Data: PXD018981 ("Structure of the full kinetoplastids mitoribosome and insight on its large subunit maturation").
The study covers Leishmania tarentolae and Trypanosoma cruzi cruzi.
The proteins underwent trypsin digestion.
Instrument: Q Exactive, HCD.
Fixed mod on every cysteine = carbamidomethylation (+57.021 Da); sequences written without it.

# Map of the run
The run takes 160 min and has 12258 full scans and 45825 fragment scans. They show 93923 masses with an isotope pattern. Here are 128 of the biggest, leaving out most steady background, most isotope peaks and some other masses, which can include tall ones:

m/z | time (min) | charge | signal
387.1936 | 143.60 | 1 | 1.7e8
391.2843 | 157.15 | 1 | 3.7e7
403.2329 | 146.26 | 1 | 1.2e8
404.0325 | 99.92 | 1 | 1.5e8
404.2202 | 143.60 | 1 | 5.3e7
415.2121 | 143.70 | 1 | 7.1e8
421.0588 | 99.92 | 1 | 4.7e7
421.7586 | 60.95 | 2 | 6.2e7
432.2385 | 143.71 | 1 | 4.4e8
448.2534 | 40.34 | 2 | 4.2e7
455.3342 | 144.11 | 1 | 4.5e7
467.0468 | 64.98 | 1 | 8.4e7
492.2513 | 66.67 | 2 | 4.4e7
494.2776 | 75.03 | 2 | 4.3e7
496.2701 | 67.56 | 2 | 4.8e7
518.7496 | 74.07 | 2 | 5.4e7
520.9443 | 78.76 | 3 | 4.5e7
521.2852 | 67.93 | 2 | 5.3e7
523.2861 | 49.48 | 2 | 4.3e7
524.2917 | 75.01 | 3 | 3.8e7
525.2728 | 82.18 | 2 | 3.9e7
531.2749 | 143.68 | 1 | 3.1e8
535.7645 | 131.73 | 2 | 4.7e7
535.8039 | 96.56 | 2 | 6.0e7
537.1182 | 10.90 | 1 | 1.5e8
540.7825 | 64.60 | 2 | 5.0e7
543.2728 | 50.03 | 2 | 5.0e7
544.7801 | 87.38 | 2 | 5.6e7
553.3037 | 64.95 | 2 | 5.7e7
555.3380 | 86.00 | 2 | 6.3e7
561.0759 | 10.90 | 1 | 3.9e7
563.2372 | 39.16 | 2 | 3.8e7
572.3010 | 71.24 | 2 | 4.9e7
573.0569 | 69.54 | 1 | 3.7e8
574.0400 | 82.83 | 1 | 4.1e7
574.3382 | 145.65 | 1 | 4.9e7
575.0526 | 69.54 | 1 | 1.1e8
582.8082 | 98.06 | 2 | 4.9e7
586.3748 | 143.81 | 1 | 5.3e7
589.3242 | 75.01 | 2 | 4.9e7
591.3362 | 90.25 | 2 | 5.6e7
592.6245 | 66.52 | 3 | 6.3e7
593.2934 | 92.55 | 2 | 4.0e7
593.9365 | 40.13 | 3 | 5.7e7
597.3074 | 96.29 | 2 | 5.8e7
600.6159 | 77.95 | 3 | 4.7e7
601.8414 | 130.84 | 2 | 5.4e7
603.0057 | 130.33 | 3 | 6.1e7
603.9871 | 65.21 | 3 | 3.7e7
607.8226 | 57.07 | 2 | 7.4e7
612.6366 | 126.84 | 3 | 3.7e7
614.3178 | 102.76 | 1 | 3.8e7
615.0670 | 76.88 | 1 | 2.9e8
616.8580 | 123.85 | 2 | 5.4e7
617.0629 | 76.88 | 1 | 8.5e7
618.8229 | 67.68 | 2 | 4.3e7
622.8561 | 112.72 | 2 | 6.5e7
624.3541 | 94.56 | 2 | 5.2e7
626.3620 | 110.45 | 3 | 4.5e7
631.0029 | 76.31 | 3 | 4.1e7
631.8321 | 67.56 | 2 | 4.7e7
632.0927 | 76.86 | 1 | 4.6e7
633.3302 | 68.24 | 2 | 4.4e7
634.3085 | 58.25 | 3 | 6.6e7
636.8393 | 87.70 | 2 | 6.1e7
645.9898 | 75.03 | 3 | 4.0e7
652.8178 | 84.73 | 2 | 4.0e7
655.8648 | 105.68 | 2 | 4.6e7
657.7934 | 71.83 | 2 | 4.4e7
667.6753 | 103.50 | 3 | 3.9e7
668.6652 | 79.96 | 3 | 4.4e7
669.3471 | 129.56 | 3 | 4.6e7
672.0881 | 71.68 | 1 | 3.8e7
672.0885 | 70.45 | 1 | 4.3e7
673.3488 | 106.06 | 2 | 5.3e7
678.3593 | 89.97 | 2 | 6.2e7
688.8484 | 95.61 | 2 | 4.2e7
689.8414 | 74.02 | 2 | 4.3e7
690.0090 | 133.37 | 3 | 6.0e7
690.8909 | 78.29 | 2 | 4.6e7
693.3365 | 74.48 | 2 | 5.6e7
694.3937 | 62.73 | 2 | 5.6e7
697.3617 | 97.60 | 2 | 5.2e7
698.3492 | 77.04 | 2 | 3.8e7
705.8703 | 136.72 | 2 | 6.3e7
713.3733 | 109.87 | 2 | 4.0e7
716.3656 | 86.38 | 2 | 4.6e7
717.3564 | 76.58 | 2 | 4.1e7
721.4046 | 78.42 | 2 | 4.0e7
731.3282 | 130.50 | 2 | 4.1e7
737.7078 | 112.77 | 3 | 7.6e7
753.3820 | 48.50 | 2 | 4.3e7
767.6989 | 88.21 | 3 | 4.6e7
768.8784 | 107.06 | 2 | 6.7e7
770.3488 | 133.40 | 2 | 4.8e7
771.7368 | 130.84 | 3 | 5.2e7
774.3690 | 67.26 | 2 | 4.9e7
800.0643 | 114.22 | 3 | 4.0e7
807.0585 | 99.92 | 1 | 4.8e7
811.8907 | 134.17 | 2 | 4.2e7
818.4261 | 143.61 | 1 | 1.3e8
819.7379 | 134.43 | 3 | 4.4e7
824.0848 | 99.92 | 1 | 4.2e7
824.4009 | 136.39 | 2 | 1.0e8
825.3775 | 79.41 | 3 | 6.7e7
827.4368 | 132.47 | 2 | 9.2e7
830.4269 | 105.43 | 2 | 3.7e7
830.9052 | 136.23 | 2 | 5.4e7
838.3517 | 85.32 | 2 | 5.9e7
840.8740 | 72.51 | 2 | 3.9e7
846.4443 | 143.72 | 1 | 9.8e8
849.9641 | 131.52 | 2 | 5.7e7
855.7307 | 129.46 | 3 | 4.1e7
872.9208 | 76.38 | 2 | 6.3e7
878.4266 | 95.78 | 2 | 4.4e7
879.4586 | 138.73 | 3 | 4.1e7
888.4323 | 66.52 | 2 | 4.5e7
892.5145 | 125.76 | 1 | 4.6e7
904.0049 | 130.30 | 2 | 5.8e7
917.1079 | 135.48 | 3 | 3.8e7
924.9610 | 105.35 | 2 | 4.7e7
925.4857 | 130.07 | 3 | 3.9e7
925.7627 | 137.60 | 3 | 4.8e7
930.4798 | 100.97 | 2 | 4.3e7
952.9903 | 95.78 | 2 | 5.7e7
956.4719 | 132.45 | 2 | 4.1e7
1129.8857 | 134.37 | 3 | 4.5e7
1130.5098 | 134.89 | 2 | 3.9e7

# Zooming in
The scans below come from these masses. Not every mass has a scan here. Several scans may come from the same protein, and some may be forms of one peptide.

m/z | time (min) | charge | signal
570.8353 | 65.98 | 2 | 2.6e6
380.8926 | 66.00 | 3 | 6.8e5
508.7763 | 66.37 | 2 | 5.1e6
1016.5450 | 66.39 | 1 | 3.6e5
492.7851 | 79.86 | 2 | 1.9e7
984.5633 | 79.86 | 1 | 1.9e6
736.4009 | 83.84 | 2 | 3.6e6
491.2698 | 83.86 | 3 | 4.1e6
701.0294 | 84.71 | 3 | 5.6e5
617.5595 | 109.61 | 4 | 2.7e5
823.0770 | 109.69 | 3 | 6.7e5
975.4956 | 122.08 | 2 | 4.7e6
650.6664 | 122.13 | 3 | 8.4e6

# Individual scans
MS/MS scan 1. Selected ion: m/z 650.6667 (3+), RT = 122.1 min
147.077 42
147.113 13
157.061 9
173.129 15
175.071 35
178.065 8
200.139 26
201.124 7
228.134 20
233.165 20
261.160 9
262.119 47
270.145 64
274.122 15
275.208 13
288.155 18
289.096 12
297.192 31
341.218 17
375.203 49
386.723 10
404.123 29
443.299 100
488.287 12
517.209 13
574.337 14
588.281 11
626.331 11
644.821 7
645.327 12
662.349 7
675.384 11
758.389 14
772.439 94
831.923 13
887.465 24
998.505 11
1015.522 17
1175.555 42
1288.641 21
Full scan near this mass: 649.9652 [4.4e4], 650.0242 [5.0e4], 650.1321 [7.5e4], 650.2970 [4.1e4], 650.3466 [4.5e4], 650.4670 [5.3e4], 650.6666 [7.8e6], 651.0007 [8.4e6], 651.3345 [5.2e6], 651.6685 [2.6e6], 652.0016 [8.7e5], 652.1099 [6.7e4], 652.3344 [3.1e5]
Assignments: [(147.077, "a_2"), (147.113, "y_1"), (157.061, "b_2-18"), (173.129, "SL-28 internal"), (175.071, "b_2"), (200.139, "AK internal"), (201.124, "SL internal"), (228.134, "NL internal"), (233.165, "LF-28 internal"), (261.160, "LF internal"), (262.119, "FN internal"), (270.145, "b_3-18"), (274.122, "LC internal"), (275.208, "y_2"), (288.155, "b_3"), (289.096, "CQ internal"), (297.192, "PAK internal"), (341.218, "NLL internal"), (375.203, "LFN internal"), (386.723, "y_7^2+"), (404.123, "CQD internal"), (443.299, "y_4"), (488.287, "LFNL internal"), (517.209, "LCQD internal"), (574.337, "y_5"), (588.281, "y_10^2+"), (626.331, "PTMPAK internal"), (644.821, "y_11^2+"), (645.327, "b_6-17"), (662.349, "b_6"), (675.384, "y_6"), (758.389, "y_13^2+"), (772.439, "y_7"), (831.923, "y_14^2+"), (887.465, "y_8"), (998.505, "y_9-17"), (1015.522, "y_9"), (1175.555, "y_10"), (1288.641, "y_11")]
Candidate sequences:
- SSLFNLLCQDPTMPAKK (prob. 99%)
Source protein: GTP-binding protein-like protein (LtaPh_2602600, A0A640KJ98)

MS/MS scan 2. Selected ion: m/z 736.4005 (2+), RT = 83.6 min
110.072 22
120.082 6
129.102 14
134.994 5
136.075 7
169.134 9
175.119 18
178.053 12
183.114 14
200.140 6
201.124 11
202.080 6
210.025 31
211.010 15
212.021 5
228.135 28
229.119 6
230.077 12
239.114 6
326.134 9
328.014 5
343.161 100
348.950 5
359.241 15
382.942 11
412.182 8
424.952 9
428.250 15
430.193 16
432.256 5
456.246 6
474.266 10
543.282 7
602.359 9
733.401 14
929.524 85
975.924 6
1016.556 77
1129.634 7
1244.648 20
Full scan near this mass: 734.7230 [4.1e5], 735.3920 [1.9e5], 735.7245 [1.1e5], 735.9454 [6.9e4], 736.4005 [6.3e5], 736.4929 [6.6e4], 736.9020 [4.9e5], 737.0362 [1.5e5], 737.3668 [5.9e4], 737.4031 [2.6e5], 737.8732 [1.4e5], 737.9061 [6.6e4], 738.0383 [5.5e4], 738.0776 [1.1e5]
Assignments: [(175.119, "y_1"), (183.114, "IS-18 internal"), (200.140, "a_2"), (201.124, "IS internal"), (202.080, "ND-28 internal"), (228.135, "b_2"), (229.119, "DI internal"), (230.077, "ND internal"), (326.134, "b_3-17"), (343.161, "b_3"), (359.241, "y_3"), (428.250, "a_4"), (430.193, "NDIS internal"), (456.246, "b_4"), (474.266, "y_4"), (543.282, "b_5"), (602.359, "y_5"), (733.401, "y_6"), (929.524, "y_8"), (1016.556, "y_9"), (1129.634, "y_10")]
Candidate sequences:
- LNDISPVMKDAIR (prob. 99%)
Source protein: GTP-binding protein-like protein (LtaPh_2602600, A0A640KJ98)

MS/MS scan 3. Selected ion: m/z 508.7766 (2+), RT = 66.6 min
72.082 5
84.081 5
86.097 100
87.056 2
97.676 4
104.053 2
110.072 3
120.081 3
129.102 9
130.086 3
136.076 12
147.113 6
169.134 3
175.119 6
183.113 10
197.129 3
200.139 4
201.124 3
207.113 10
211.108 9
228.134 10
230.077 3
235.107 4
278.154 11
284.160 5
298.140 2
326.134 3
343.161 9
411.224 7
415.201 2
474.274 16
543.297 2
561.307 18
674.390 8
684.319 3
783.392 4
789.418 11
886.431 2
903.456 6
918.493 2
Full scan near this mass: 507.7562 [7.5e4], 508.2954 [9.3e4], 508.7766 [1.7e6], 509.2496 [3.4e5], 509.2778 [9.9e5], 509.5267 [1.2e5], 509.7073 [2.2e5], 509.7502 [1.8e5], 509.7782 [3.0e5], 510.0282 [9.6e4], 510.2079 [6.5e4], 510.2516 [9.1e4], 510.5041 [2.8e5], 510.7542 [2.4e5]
Relative to scan 2, this peptide measures about 455.25 Da lighter. The peaks in common include that scan's b_2 and b_3. Moved by the same mass: scan 2's y_5 to 147.113 (y_1 here), y_6 to 278.154 (y_2 here), y_8 to 474.274 (y_4 here), y_9 to 561.307 (y_5 here), y_10 to 674.390 (y_6 here).
Assignments: [(72.082, "immonium V"), (84.081, "immonium K-17"), (86.097, "immonium L/I"), (87.056, "immonium N"), (104.053, "immonium M"), (129.102, "y_1-18"), (130.086, "y_1-17"), (147.113, "y_1"), (169.134, "PV-28 internal"), (183.113, "IS-18 internal"), (197.129, "PV internal"), (200.139, "a_2"), (201.124, "IS internal"), (211.108, "b_2-17"), (228.134, "b_2"), (230.077, "ND internal"), (278.154, "y_2"), (284.160, "SPV internal"), (326.134, "b_3-17"), (343.161, "b_3"), (415.201, "SPVM internal"), (474.274, "y_4"), (543.297, "y_5-18"), (561.307, "y_5"), (674.390, "y_6"), (789.418, "y_7"), (886.431, "y_8-17"), (903.456, "y_8")]
Candidate sequences:
- LNDISPVMK (prob. 99%)
Source protein: GTP-binding protein-like protein (LtaPh_2602600, A0A640KJ98)

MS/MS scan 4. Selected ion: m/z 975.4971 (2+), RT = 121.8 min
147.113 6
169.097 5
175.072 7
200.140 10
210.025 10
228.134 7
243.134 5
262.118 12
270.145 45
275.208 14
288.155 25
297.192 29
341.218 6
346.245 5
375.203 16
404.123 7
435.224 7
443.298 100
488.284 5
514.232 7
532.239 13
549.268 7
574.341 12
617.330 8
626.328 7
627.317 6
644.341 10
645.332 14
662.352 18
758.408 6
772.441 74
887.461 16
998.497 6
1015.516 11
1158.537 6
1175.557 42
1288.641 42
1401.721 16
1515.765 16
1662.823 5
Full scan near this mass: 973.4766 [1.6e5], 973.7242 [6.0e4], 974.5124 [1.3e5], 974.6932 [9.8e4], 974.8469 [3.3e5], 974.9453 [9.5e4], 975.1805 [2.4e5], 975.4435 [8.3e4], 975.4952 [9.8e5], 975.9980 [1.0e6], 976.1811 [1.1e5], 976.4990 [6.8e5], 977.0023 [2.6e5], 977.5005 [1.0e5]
Same neutral mass as scan 1, at another charge and at about the same time. Recurring here: that scan's y_2, y_4, y_5, y_7, y_8, y_9, y_10 and y_11.
Assignments: [(147.113, "y_1"), (169.097, "PA internal"), (175.072, "b_2"), (200.140, "AK internal"), (228.134, "NL internal"), (262.118, "FN internal"), (270.145, "b_3-18"), (275.208, "y_2"), (288.155, "b_3"), (297.192, "PAK internal"), (341.218, "NLL internal"), (346.245, "y_3"), (375.203, "LFN internal"), (404.123, "CQD internal"), (435.224, "b_4"), (443.298, "y_4"), (488.284, "LFNL internal"), (532.239, "b_5-17"), (549.268, "b_5"), (574.341, "y_5"), (644.341, "b_6-18"), (662.352, "b_6"), (758.408, "b_7-17"), (772.441, "y_7"), (887.461, "y_8"), (998.497, "y_9-17"), (1015.516, "y_9"), (1158.537, "y_10-17"), (1175.557, "y_10"), (1288.641, "y_11"), (1401.721, "y_12"), (1515.765, "y_13"), (1662.823, "y_14")]
Candidate sequences:
- SSLFNLLCQDPTMPAKK (prob. 99%)
Source protein: GTP-binding protein-like protein (LtaPh_2602600, A0A640KJ98)

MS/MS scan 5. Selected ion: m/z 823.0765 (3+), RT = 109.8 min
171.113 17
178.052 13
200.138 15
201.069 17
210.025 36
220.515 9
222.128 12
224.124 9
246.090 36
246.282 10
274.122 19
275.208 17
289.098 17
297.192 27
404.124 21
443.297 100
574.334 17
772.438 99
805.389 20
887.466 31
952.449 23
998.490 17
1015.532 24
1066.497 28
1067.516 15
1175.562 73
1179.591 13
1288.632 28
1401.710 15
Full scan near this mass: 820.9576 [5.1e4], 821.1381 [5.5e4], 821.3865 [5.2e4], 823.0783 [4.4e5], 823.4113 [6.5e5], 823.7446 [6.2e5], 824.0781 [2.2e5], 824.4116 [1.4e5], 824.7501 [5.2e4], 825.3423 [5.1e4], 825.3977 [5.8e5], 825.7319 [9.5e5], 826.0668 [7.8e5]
Compared with scan 4, the neutral mass is about 517.23 Da heavier. The peaks in common include scan 4's y_4, y_5, y_7, y_8, y_9, y_10, y_11 and y_12. Shifted by that mass: scan 4's b_3 to 805.389 (b_8 here), b_4 to 952.449 (b_9 here), b_5 to 1066.497 (b_10 here), b_6 to 1179.591 (b_11 here).
Assignments: [(200.138, "AK internal"), (246.090, "b_2"), (274.122, "LC internal"), (275.208, "y_2"), (289.098, "CQ internal"), (297.192, "PAK internal"), (404.124, "CQD internal"), (443.297, "y_4"), (574.334, "y_5"), (772.438, "y_7"), (805.389, "b_8"), (887.466, "y_8"), (952.449, "b_9"), (998.490, "y_9-17"), (1015.532, "y_9"), (1066.497, "b_10"), (1175.562, "y_10"), (1179.591, "b_11"), (1288.632, "y_11"), (1401.710, "y_12")]
Candidate sequences:
- MNSGKSSLFNLLCQDPTMPAKK (prob. 99%)
Source protein: GTP-binding protein-like protein (LtaPh_2602600, A0A640KJ98)

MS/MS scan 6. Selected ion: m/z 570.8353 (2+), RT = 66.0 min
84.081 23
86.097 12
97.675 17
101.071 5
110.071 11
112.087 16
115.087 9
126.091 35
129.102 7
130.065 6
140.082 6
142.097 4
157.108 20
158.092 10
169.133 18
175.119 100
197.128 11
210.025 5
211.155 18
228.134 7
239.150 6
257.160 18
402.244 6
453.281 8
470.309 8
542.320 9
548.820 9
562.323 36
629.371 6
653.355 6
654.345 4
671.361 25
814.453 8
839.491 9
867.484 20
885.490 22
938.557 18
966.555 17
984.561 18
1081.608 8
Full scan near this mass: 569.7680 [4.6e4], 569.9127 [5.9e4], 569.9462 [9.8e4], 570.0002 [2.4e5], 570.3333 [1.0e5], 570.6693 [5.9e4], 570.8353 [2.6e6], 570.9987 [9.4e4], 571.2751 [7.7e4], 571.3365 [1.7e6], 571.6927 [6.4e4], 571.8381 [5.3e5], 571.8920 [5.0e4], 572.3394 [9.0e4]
Assignments: [(112.087, "immonium R-17"), (157.108, "y_1-18"), (158.092, "y_1-17"), (169.133, "PV-28 internal"), (175.119, "y_1"), (197.128, "PV internal"), (228.134, "VAG internal"), (239.150, "b_2-17"), (257.160, "y_2-17"), (453.281, "y_4-17"), (470.309, "y_4"), (562.323, "prec-17^2+"), (653.355, "b_6-18"), (671.361, "b_6"), (814.453, "y_7"), (839.491, "a_8"), (867.484, "b_8"), (885.490, "y_8"), (938.557, "a_9"), (966.555, "b_9"), (984.561, "y_9")]
Candidate sequences:
- RVAGWTPVVR (prob. 99%)
Source protein: GTP-binding protein-like protein (LtaPh_2602600, A0A640KJ98)

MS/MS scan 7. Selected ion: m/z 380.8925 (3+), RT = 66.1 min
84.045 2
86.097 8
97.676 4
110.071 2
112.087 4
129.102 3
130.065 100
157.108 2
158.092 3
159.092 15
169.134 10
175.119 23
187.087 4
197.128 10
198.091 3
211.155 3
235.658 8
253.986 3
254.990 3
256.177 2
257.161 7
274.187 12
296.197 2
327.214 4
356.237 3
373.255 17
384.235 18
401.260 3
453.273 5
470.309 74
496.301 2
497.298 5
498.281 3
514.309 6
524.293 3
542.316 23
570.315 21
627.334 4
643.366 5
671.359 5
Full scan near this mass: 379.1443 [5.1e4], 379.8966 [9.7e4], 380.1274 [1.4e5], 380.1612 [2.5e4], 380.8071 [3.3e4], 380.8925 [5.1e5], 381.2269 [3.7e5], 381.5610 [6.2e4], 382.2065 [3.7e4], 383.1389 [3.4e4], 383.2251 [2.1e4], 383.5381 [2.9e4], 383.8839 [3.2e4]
Same neutral mass as scan 6, in a different charge state and at about the same time. The peaks in common include scan 6's b_6, y_1 and y_4.
Assignments: [(112.087, "immonium R-17"), (157.108, "y_1-18"), (158.092, "y_1-17"), (159.092, "immonium W"), (169.134, "PV-28 internal"), (175.119, "y_1"), (197.128, "PV internal"), (235.658, "y_4^2+"), (256.177, "b_2"), (257.161, "y_2-17"), (274.187, "y_2"), (296.197, "PVV internal"), (327.214, "b_3"), (373.255, "y_3"), (384.235, "b_4"), (470.309, "y_4"), (542.316, "a_5"), (570.315, "b_5"), (643.366, "a_6"), (671.359, "b_6")]
Candidate sequences:
- RVAGWTPVVR (prob. 99%)
Source protein: GTP-binding protein-like protein (LtaPh_2602600, A0A640KJ98)

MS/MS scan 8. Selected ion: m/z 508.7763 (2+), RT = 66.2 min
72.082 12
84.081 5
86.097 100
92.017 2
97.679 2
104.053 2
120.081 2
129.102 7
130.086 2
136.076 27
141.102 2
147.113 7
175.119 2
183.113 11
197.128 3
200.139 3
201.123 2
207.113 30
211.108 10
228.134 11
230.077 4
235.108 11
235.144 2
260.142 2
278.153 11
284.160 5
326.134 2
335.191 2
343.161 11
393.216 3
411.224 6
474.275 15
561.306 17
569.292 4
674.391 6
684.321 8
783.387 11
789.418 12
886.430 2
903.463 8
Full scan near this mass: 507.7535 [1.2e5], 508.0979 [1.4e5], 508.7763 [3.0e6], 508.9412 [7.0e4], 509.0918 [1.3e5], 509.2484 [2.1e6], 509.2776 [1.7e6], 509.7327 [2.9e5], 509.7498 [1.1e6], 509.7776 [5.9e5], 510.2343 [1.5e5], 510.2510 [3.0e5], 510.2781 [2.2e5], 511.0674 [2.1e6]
The same precursor as scan 3 and at about the same time. The peaks in common include scan 3's b_3, y_1, y_2, y_4, y_5, y_6, y_7 and y_8.
Assignments: [(72.082, "immonium V"), (84.081, "immonium K-17"), (86.097, "immonium L/I"), (104.053, "immonium M"), (129.102, "y_1-18"), (130.086, "y_1-17"), (147.113, "y_1"), (183.113, "IS-18 internal"), (197.128, "PV internal"), (200.139, "a_2"), (201.123, "IS internal"), (211.108, "b_2-17"), (228.134, "b_2"), (230.077, "ND internal"), (260.142, "y_2-18"), (278.153, "y_2"), (284.160, "SPV internal"), (326.134, "b_3-17"), (343.161, "b_3"), (474.275, "y_4"), (561.306, "y_5"), (674.391, "y_6"), (789.418, "y_7"), (886.430, "y_8-17"), (903.463, "y_8")]
Candidate sequences:
- LNDISPVMK (prob. 99%)
Source protein: GTP-binding protein-like protein (LtaPh_2602600, A0A640KJ98)
Likely interfering peptide: AYVDFSSTK, charge 2, m/z 509.25; its peaks: b_2 235.108, y_3 335.191, y_5 569.292, y_6 684.321, y_7 783.387

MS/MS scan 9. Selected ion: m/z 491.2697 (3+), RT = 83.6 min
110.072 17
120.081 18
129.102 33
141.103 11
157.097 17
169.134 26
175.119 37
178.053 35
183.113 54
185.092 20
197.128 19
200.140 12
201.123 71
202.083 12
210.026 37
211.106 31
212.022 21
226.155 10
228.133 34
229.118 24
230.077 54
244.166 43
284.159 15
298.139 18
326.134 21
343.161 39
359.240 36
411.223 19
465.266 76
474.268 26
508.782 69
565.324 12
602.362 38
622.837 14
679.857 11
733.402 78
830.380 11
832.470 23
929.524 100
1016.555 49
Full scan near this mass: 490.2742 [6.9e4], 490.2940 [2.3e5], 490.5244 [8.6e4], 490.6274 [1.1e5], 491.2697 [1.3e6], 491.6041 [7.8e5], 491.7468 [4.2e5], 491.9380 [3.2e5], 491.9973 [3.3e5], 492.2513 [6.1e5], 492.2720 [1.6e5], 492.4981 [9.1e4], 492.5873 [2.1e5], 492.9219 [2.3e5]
The same neutral mass as scan 2, in a different charge state and at about the same time. Shared peaks include that scan's b_3, y_1, y_3, y_4, y_5, y_6, y_8 and y_9.
Assignments: [(157.097, "SP-28 internal"), (169.134, "PV-28 internal"), (175.119, "y_1"), (183.113, "IS-18 internal"), (185.092, "SP internal"), (197.128, "PV internal"), (200.140, "a_2"), (201.123, "IS internal"), (202.083, "ND-28 internal"), (211.106, "b_2-17"), (228.133, "b_2"), (229.118, "DI internal"), (230.077, "ND internal"), (284.159, "SPV internal"), (326.134, "b_3-17"), (343.161, "b_3"), (359.240, "y_3"), (465.266, "y_8^2+"), (474.268, "y_4"), (508.782, "y_9^2+"), (565.324, "y_10^2+"), (602.362, "y_5"), (622.837, "y_11^2+"), (679.857, "y_12^2+"), (733.402, "y_6"), (832.470, "y_7"), (929.524, "y_8"), (1016.555, "y_9")]
Candidate sequences:
- LNDISPVMKDAIR (prob. 99%)
Source protein: GTP-binding protein-like protein (LtaPh_2602600, A0A640KJ98)

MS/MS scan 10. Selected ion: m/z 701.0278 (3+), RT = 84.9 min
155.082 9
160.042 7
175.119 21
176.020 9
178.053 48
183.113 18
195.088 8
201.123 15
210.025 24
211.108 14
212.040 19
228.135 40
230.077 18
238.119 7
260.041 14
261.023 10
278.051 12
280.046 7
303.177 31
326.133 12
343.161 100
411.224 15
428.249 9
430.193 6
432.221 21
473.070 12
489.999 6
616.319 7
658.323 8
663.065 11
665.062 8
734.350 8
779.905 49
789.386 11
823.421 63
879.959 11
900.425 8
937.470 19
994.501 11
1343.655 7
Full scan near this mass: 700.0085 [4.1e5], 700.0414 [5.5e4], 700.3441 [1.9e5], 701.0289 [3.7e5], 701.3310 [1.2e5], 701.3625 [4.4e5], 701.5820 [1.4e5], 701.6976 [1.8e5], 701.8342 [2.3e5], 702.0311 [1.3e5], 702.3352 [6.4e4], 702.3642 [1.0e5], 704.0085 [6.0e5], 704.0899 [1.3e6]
Compared with scan 9, the neutral mass is about 629.27 Da heavier. The peaks in common include scan 9's b_2, b_3 and y_1. Shifted by that mass, divided by the ion's charge: scan 9's y_8^2+ to 779.905 (y_13^2+ here), y_9^2+ to 823.421 (y_14^2+ here), y_10^2+ to 879.959 (y_15^2+ here), y_11^2+ to 937.470 (y_16^2+ here), y_12^2+ to 994.501 (y_17^2+ here).
Assignments: [(175.119, "y_1"), (183.113, "IS-18 internal"), (201.123, "IS internal"), (211.108, "b_2-17"), (228.135, "b_2"), (230.077, "ND internal"), (303.177, "y_2"), (326.133, "b_3-17"), (343.161, "b_3"), (428.249, "KDAI internal"), (430.193, "NDIS internal"), (432.221, "y_3"), (616.319, "y_10^2+"), (779.905, "y_13^2+"), (823.421, "y_14^2+"), (879.959, "y_15^2+"), (937.470, "y_16^2+"), (994.501, "y_17^2+")]
Candidate sequences:
- LNDISPVMKDAIRTDEQR (prob. 99%)
Source protein: GTP-binding protein-like protein (LtaPh_2602600, A0A640KJ98)

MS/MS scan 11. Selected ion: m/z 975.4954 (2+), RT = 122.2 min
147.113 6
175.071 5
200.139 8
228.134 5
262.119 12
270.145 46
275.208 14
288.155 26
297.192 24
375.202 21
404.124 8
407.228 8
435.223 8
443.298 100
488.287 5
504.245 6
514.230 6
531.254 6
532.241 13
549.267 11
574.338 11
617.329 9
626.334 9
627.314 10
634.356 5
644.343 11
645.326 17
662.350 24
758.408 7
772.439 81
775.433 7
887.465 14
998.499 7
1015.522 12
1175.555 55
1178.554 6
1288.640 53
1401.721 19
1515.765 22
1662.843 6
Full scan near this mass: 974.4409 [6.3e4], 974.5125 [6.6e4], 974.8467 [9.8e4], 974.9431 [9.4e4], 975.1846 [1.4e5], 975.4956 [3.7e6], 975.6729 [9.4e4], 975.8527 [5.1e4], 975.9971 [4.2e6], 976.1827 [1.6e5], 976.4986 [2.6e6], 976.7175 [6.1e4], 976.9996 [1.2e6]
Same neutral mass as scan 1, at another charge and at about the same time. The peaks in common include that scan's y_2, y_4, y_5, y_7, y_8, y_9, y_10 and y_11.
Assignments: [(147.113, "y_1"), (175.071, "b_2"), (200.139, "AK internal"), (228.134, "NL internal"), (262.119, "FN internal"), (270.145, "b_3-18"), (275.208, "y_2"), (288.155, "b_3"), (297.192, "PAK internal"), (375.202, "LFN internal"), (404.124, "CQD internal"), (407.228, "a_4"), (435.223, "b_4"), (443.298, "y_4"), (488.287, "LFNL internal"), (531.254, "b_5-18"), (532.241, "b_5-17"), (549.267, "b_5"), (574.338, "y_5"), (626.334, "PTMPAK internal"), (634.356, "a_6"), (644.343, "b_6-18"), (645.326, "b_6-17"), (662.350, "b_6"), (758.408, "b_7-17"), (772.439, "y_7"), (775.433, "b_7"), (887.465, "y_8"), (998.499, "y_9-17"), (1015.522, "y_9"), (1175.555, "y_10"), (1178.554, "b_10"), (1288.640, "y_11"), (1401.721, "y_12"), (1515.765, "y_13"), (1662.843, "y_14")]
Candidate sequences:
- SSLFNLLCQDPTMPAKK (prob. 99%)
Source protein: GTP-binding protein-like protein (LtaPh_2602600, A0A640KJ98)

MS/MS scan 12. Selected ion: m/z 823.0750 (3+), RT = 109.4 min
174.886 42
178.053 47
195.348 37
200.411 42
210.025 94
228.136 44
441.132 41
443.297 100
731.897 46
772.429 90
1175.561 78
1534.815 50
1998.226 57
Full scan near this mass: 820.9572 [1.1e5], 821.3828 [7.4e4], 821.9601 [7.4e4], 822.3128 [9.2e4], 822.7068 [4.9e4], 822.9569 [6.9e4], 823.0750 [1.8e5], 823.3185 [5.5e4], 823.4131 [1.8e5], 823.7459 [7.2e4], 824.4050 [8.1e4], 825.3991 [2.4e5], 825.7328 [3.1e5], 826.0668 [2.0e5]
Same precursor as scan 5 and at about the same time. Shared peaks include that scan's y_4, y_7 and y_10.
Assignments: [(443.297, "y_4"), (772.429, "y_7"), (1175.561, "y_10")]
Candidate sequences:
- MNSGKSSLFNLLCQDPTMPAKK (prob. 60%)
Source protein: GTP-binding protein-like protein (LtaPh_2602600, A0A640KJ98), if the peptide is right

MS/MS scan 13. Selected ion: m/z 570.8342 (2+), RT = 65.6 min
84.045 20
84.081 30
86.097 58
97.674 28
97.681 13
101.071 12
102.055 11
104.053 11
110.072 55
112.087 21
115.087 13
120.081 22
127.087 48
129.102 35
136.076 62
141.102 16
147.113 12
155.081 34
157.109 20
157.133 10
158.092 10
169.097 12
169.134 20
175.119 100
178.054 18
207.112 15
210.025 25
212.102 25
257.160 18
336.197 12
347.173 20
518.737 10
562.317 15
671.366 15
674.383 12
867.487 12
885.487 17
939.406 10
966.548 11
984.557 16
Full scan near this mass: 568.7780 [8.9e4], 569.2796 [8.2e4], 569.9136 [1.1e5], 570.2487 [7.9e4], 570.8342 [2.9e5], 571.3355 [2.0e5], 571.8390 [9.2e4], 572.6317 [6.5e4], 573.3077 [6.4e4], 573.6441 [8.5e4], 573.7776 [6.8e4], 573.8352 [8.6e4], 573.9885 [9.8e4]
Same precursor as scan 6 and at about the same time. Shared peaks include that scan's b_6, b_8, b_9, y_1, y_8 and y_9.
Assignments: [(112.087, "immonium R-17"), (157.109, "y_1-18"), (158.092, "y_1-17"), (175.119, "y_1"), (257.160, "y_2-17"), (562.317, "prec-17^2+"), (671.366, "b_6"), (867.487, "b_8"), (885.487, "y_8"), (966.548, "b_9"), (984.557, "y_9")]
Candidate sequences:
- RVAGWTPVVR (prob. 99%)
Source protein: GTP-binding protein-like protein (LtaPh_2602600, A0A640KJ98)

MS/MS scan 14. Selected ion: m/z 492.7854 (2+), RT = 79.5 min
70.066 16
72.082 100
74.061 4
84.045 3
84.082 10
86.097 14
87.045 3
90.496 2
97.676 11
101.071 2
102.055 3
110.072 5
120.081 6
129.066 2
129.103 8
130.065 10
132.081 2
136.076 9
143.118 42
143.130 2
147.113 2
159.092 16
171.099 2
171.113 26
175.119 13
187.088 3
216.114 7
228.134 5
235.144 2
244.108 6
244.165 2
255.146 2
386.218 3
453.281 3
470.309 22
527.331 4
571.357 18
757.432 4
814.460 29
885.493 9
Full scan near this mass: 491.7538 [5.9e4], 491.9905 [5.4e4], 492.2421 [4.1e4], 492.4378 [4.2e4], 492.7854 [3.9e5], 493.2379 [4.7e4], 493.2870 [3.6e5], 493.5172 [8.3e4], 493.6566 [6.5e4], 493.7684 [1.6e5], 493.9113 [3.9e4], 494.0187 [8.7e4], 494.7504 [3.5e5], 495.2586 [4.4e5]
Against scan 7, this peptide measures about 156.10 Da lighter. The peaks in common include scan 7's y_1 and y_4. Moved by the same mass: that scan's b_3 to 171.113 (b_2 here), b_4 to 228.134 (b_3 here).
Assignments: [(70.066, "immonium P"), (72.082, "immonium V"), (74.061, "immonium T"), (101.071, "AG-28 internal"), (129.066, "AG internal"), (143.118, "a_2"), (159.092, "immonium W"), (171.113, "b_2"), (175.119, "y_1"), (216.114, "GW-28 internal"), (228.134, "b_3"), (244.108, "GW internal"), (453.281, "y_4-17"), (470.309, "y_4"), (571.357, "y_5"), (757.432, "y_6"), (814.460, "y_7"), (885.493, "y_8")]
Candidate sequences:
- VAGWTPVVR (prob. 99%)
Source protein: GTP-binding protein-like protein (LtaPh_2602600, A0A640KJ98)

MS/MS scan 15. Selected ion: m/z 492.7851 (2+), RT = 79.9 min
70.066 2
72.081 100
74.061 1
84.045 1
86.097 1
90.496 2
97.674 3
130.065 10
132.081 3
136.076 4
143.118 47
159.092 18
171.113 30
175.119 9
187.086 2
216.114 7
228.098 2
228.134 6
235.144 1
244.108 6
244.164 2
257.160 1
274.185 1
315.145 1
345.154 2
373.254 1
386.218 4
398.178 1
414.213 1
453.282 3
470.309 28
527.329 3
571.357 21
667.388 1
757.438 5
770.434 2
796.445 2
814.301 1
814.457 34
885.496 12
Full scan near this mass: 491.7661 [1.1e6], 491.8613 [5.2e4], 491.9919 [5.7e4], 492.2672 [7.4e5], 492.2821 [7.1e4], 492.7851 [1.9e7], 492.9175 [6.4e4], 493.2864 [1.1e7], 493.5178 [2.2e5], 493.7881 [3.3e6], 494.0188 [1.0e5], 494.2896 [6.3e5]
Same precursor as scan 14 and at about the same time. Recurring here: scan 14's b_2, b_3, y_1, y_4, y_5, y_6, y_7 and y_8.
Assignments: [(70.066, "immonium P"), (72.081, "immonium V"), (74.061, "immonium T"), (143.118, "a_2"), (159.092, "immonium W"), (171.113, "b_2"), (175.119, "y_1"), (216.114, "GW-28 internal"), (228.134, "b_3"), (244.108, "GW internal"), (257.160, "y_2-17"), (274.185, "y_2"), (315.145, "AGW internal"), (345.154, "GWT internal"), (373.254, "y_3"), (386.218, "a_4"), (414.213, "b_4"), (453.282, "y_4-17"), (470.309, "y_4"), (571.357, "y_5"), (757.438, "y_6"), (796.445, "y_7-18"), (814.457, "y_7"), (885.496, "y_8")]
Candidate sequences:
- VAGWTPVVR (prob. 99%)
Source protein: GTP-binding protein-like protein (LtaPh_2602600, A0A640KJ98)

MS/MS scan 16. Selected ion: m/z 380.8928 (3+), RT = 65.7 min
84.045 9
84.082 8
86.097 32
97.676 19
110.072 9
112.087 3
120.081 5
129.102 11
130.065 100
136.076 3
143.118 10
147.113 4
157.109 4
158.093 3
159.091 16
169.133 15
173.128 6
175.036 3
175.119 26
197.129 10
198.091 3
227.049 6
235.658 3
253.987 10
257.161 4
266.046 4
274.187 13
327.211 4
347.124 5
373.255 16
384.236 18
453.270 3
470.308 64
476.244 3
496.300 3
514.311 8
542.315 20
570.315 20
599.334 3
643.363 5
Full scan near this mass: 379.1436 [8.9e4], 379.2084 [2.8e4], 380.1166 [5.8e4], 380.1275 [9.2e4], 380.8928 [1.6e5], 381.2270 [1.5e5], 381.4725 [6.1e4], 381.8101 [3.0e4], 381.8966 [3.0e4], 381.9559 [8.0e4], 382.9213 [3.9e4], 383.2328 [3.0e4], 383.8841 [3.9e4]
Same precursor as scan 7 and at about the same time. The peaks in common include that scan's b_3, b_4, b_5, y_1, y_2, y_3, y_4 and y_4^2+.
Assignments: [(112.087, "immonium R-17"), (120.081, "b_2-17^2+"), (157.109, "y_1-18"), (158.093, "y_1-17"), (159.091, "immonium W"), (175.119, "y_1"), (235.658, "y_4^2+"), (257.161, "y_2-17"), (274.187, "y_2"), (327.211, "b_3"), (373.255, "y_3"), (384.236, "b_4"), (470.308, "y_4"), (570.315, "b_5")]
Candidate sequences:
- RVAGWTPVVR (prob. 99%)
Source protein: GTP-binding protein-like protein (LtaPh_2602600, A0A640KJ98)

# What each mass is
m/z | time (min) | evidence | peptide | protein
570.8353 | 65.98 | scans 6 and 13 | RVAGWTPVVR | GTP-binding protein-like protein (A0A640KJ98)
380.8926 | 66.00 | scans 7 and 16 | RVAGWTPVVR | GTP-binding protein-like protein (A0A640KJ98)
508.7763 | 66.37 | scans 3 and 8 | LNDISPVMK | GTP-binding protein-like protein (A0A640KJ98)
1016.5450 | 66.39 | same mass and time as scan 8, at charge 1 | LNDISPVMK | GTP-binding protein-like protein (A0A640KJ98)
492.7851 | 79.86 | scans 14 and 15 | VAGWTPVVR | GTP-binding protein-like protein (A0A640KJ98)
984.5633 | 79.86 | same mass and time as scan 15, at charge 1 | VAGWTPVVR | GTP-binding protein-like protein (A0A640KJ98)
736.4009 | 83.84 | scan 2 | LNDISPVMKDAIR | GTP-binding protein-like protein (A0A640KJ98)
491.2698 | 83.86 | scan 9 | LNDISPVMKDAIR | GTP-binding protein-like protein (A0A640KJ98)
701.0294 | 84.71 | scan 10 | LNDISPVMKDAIRTDEQR | GTP-binding protein-like protein (A0A640KJ98)
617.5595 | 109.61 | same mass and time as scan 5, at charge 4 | MNSGKSSLFNLLCQDPTMPAKK | GTP-binding protein-like protein (A0A640KJ98)
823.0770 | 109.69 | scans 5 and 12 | MNSGKSSLFNLLCQDPTMPAKK | GTP-binding protein-like protein (A0A640KJ98)
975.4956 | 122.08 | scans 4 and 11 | SSLFNLLCQDPTMPAKK | GTP-binding protein-like protein (A0A640KJ98)
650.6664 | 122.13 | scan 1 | SSLFNLLCQDPTMPAKK | GTP-binding protein-like protein (A0A640KJ98)

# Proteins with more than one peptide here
- Scans 1, 2, 3, 4, 5, 6, 7, 8, 9, 10, 11, 13, 14, 15 and 16: 7 peptides of GTP-binding protein-like protein (LtaPh_2602600, A0A640KJ98). These scans cover residues 101-118, 120-129 and 144-165 of its 604 residues. Scan 12 may belong here too.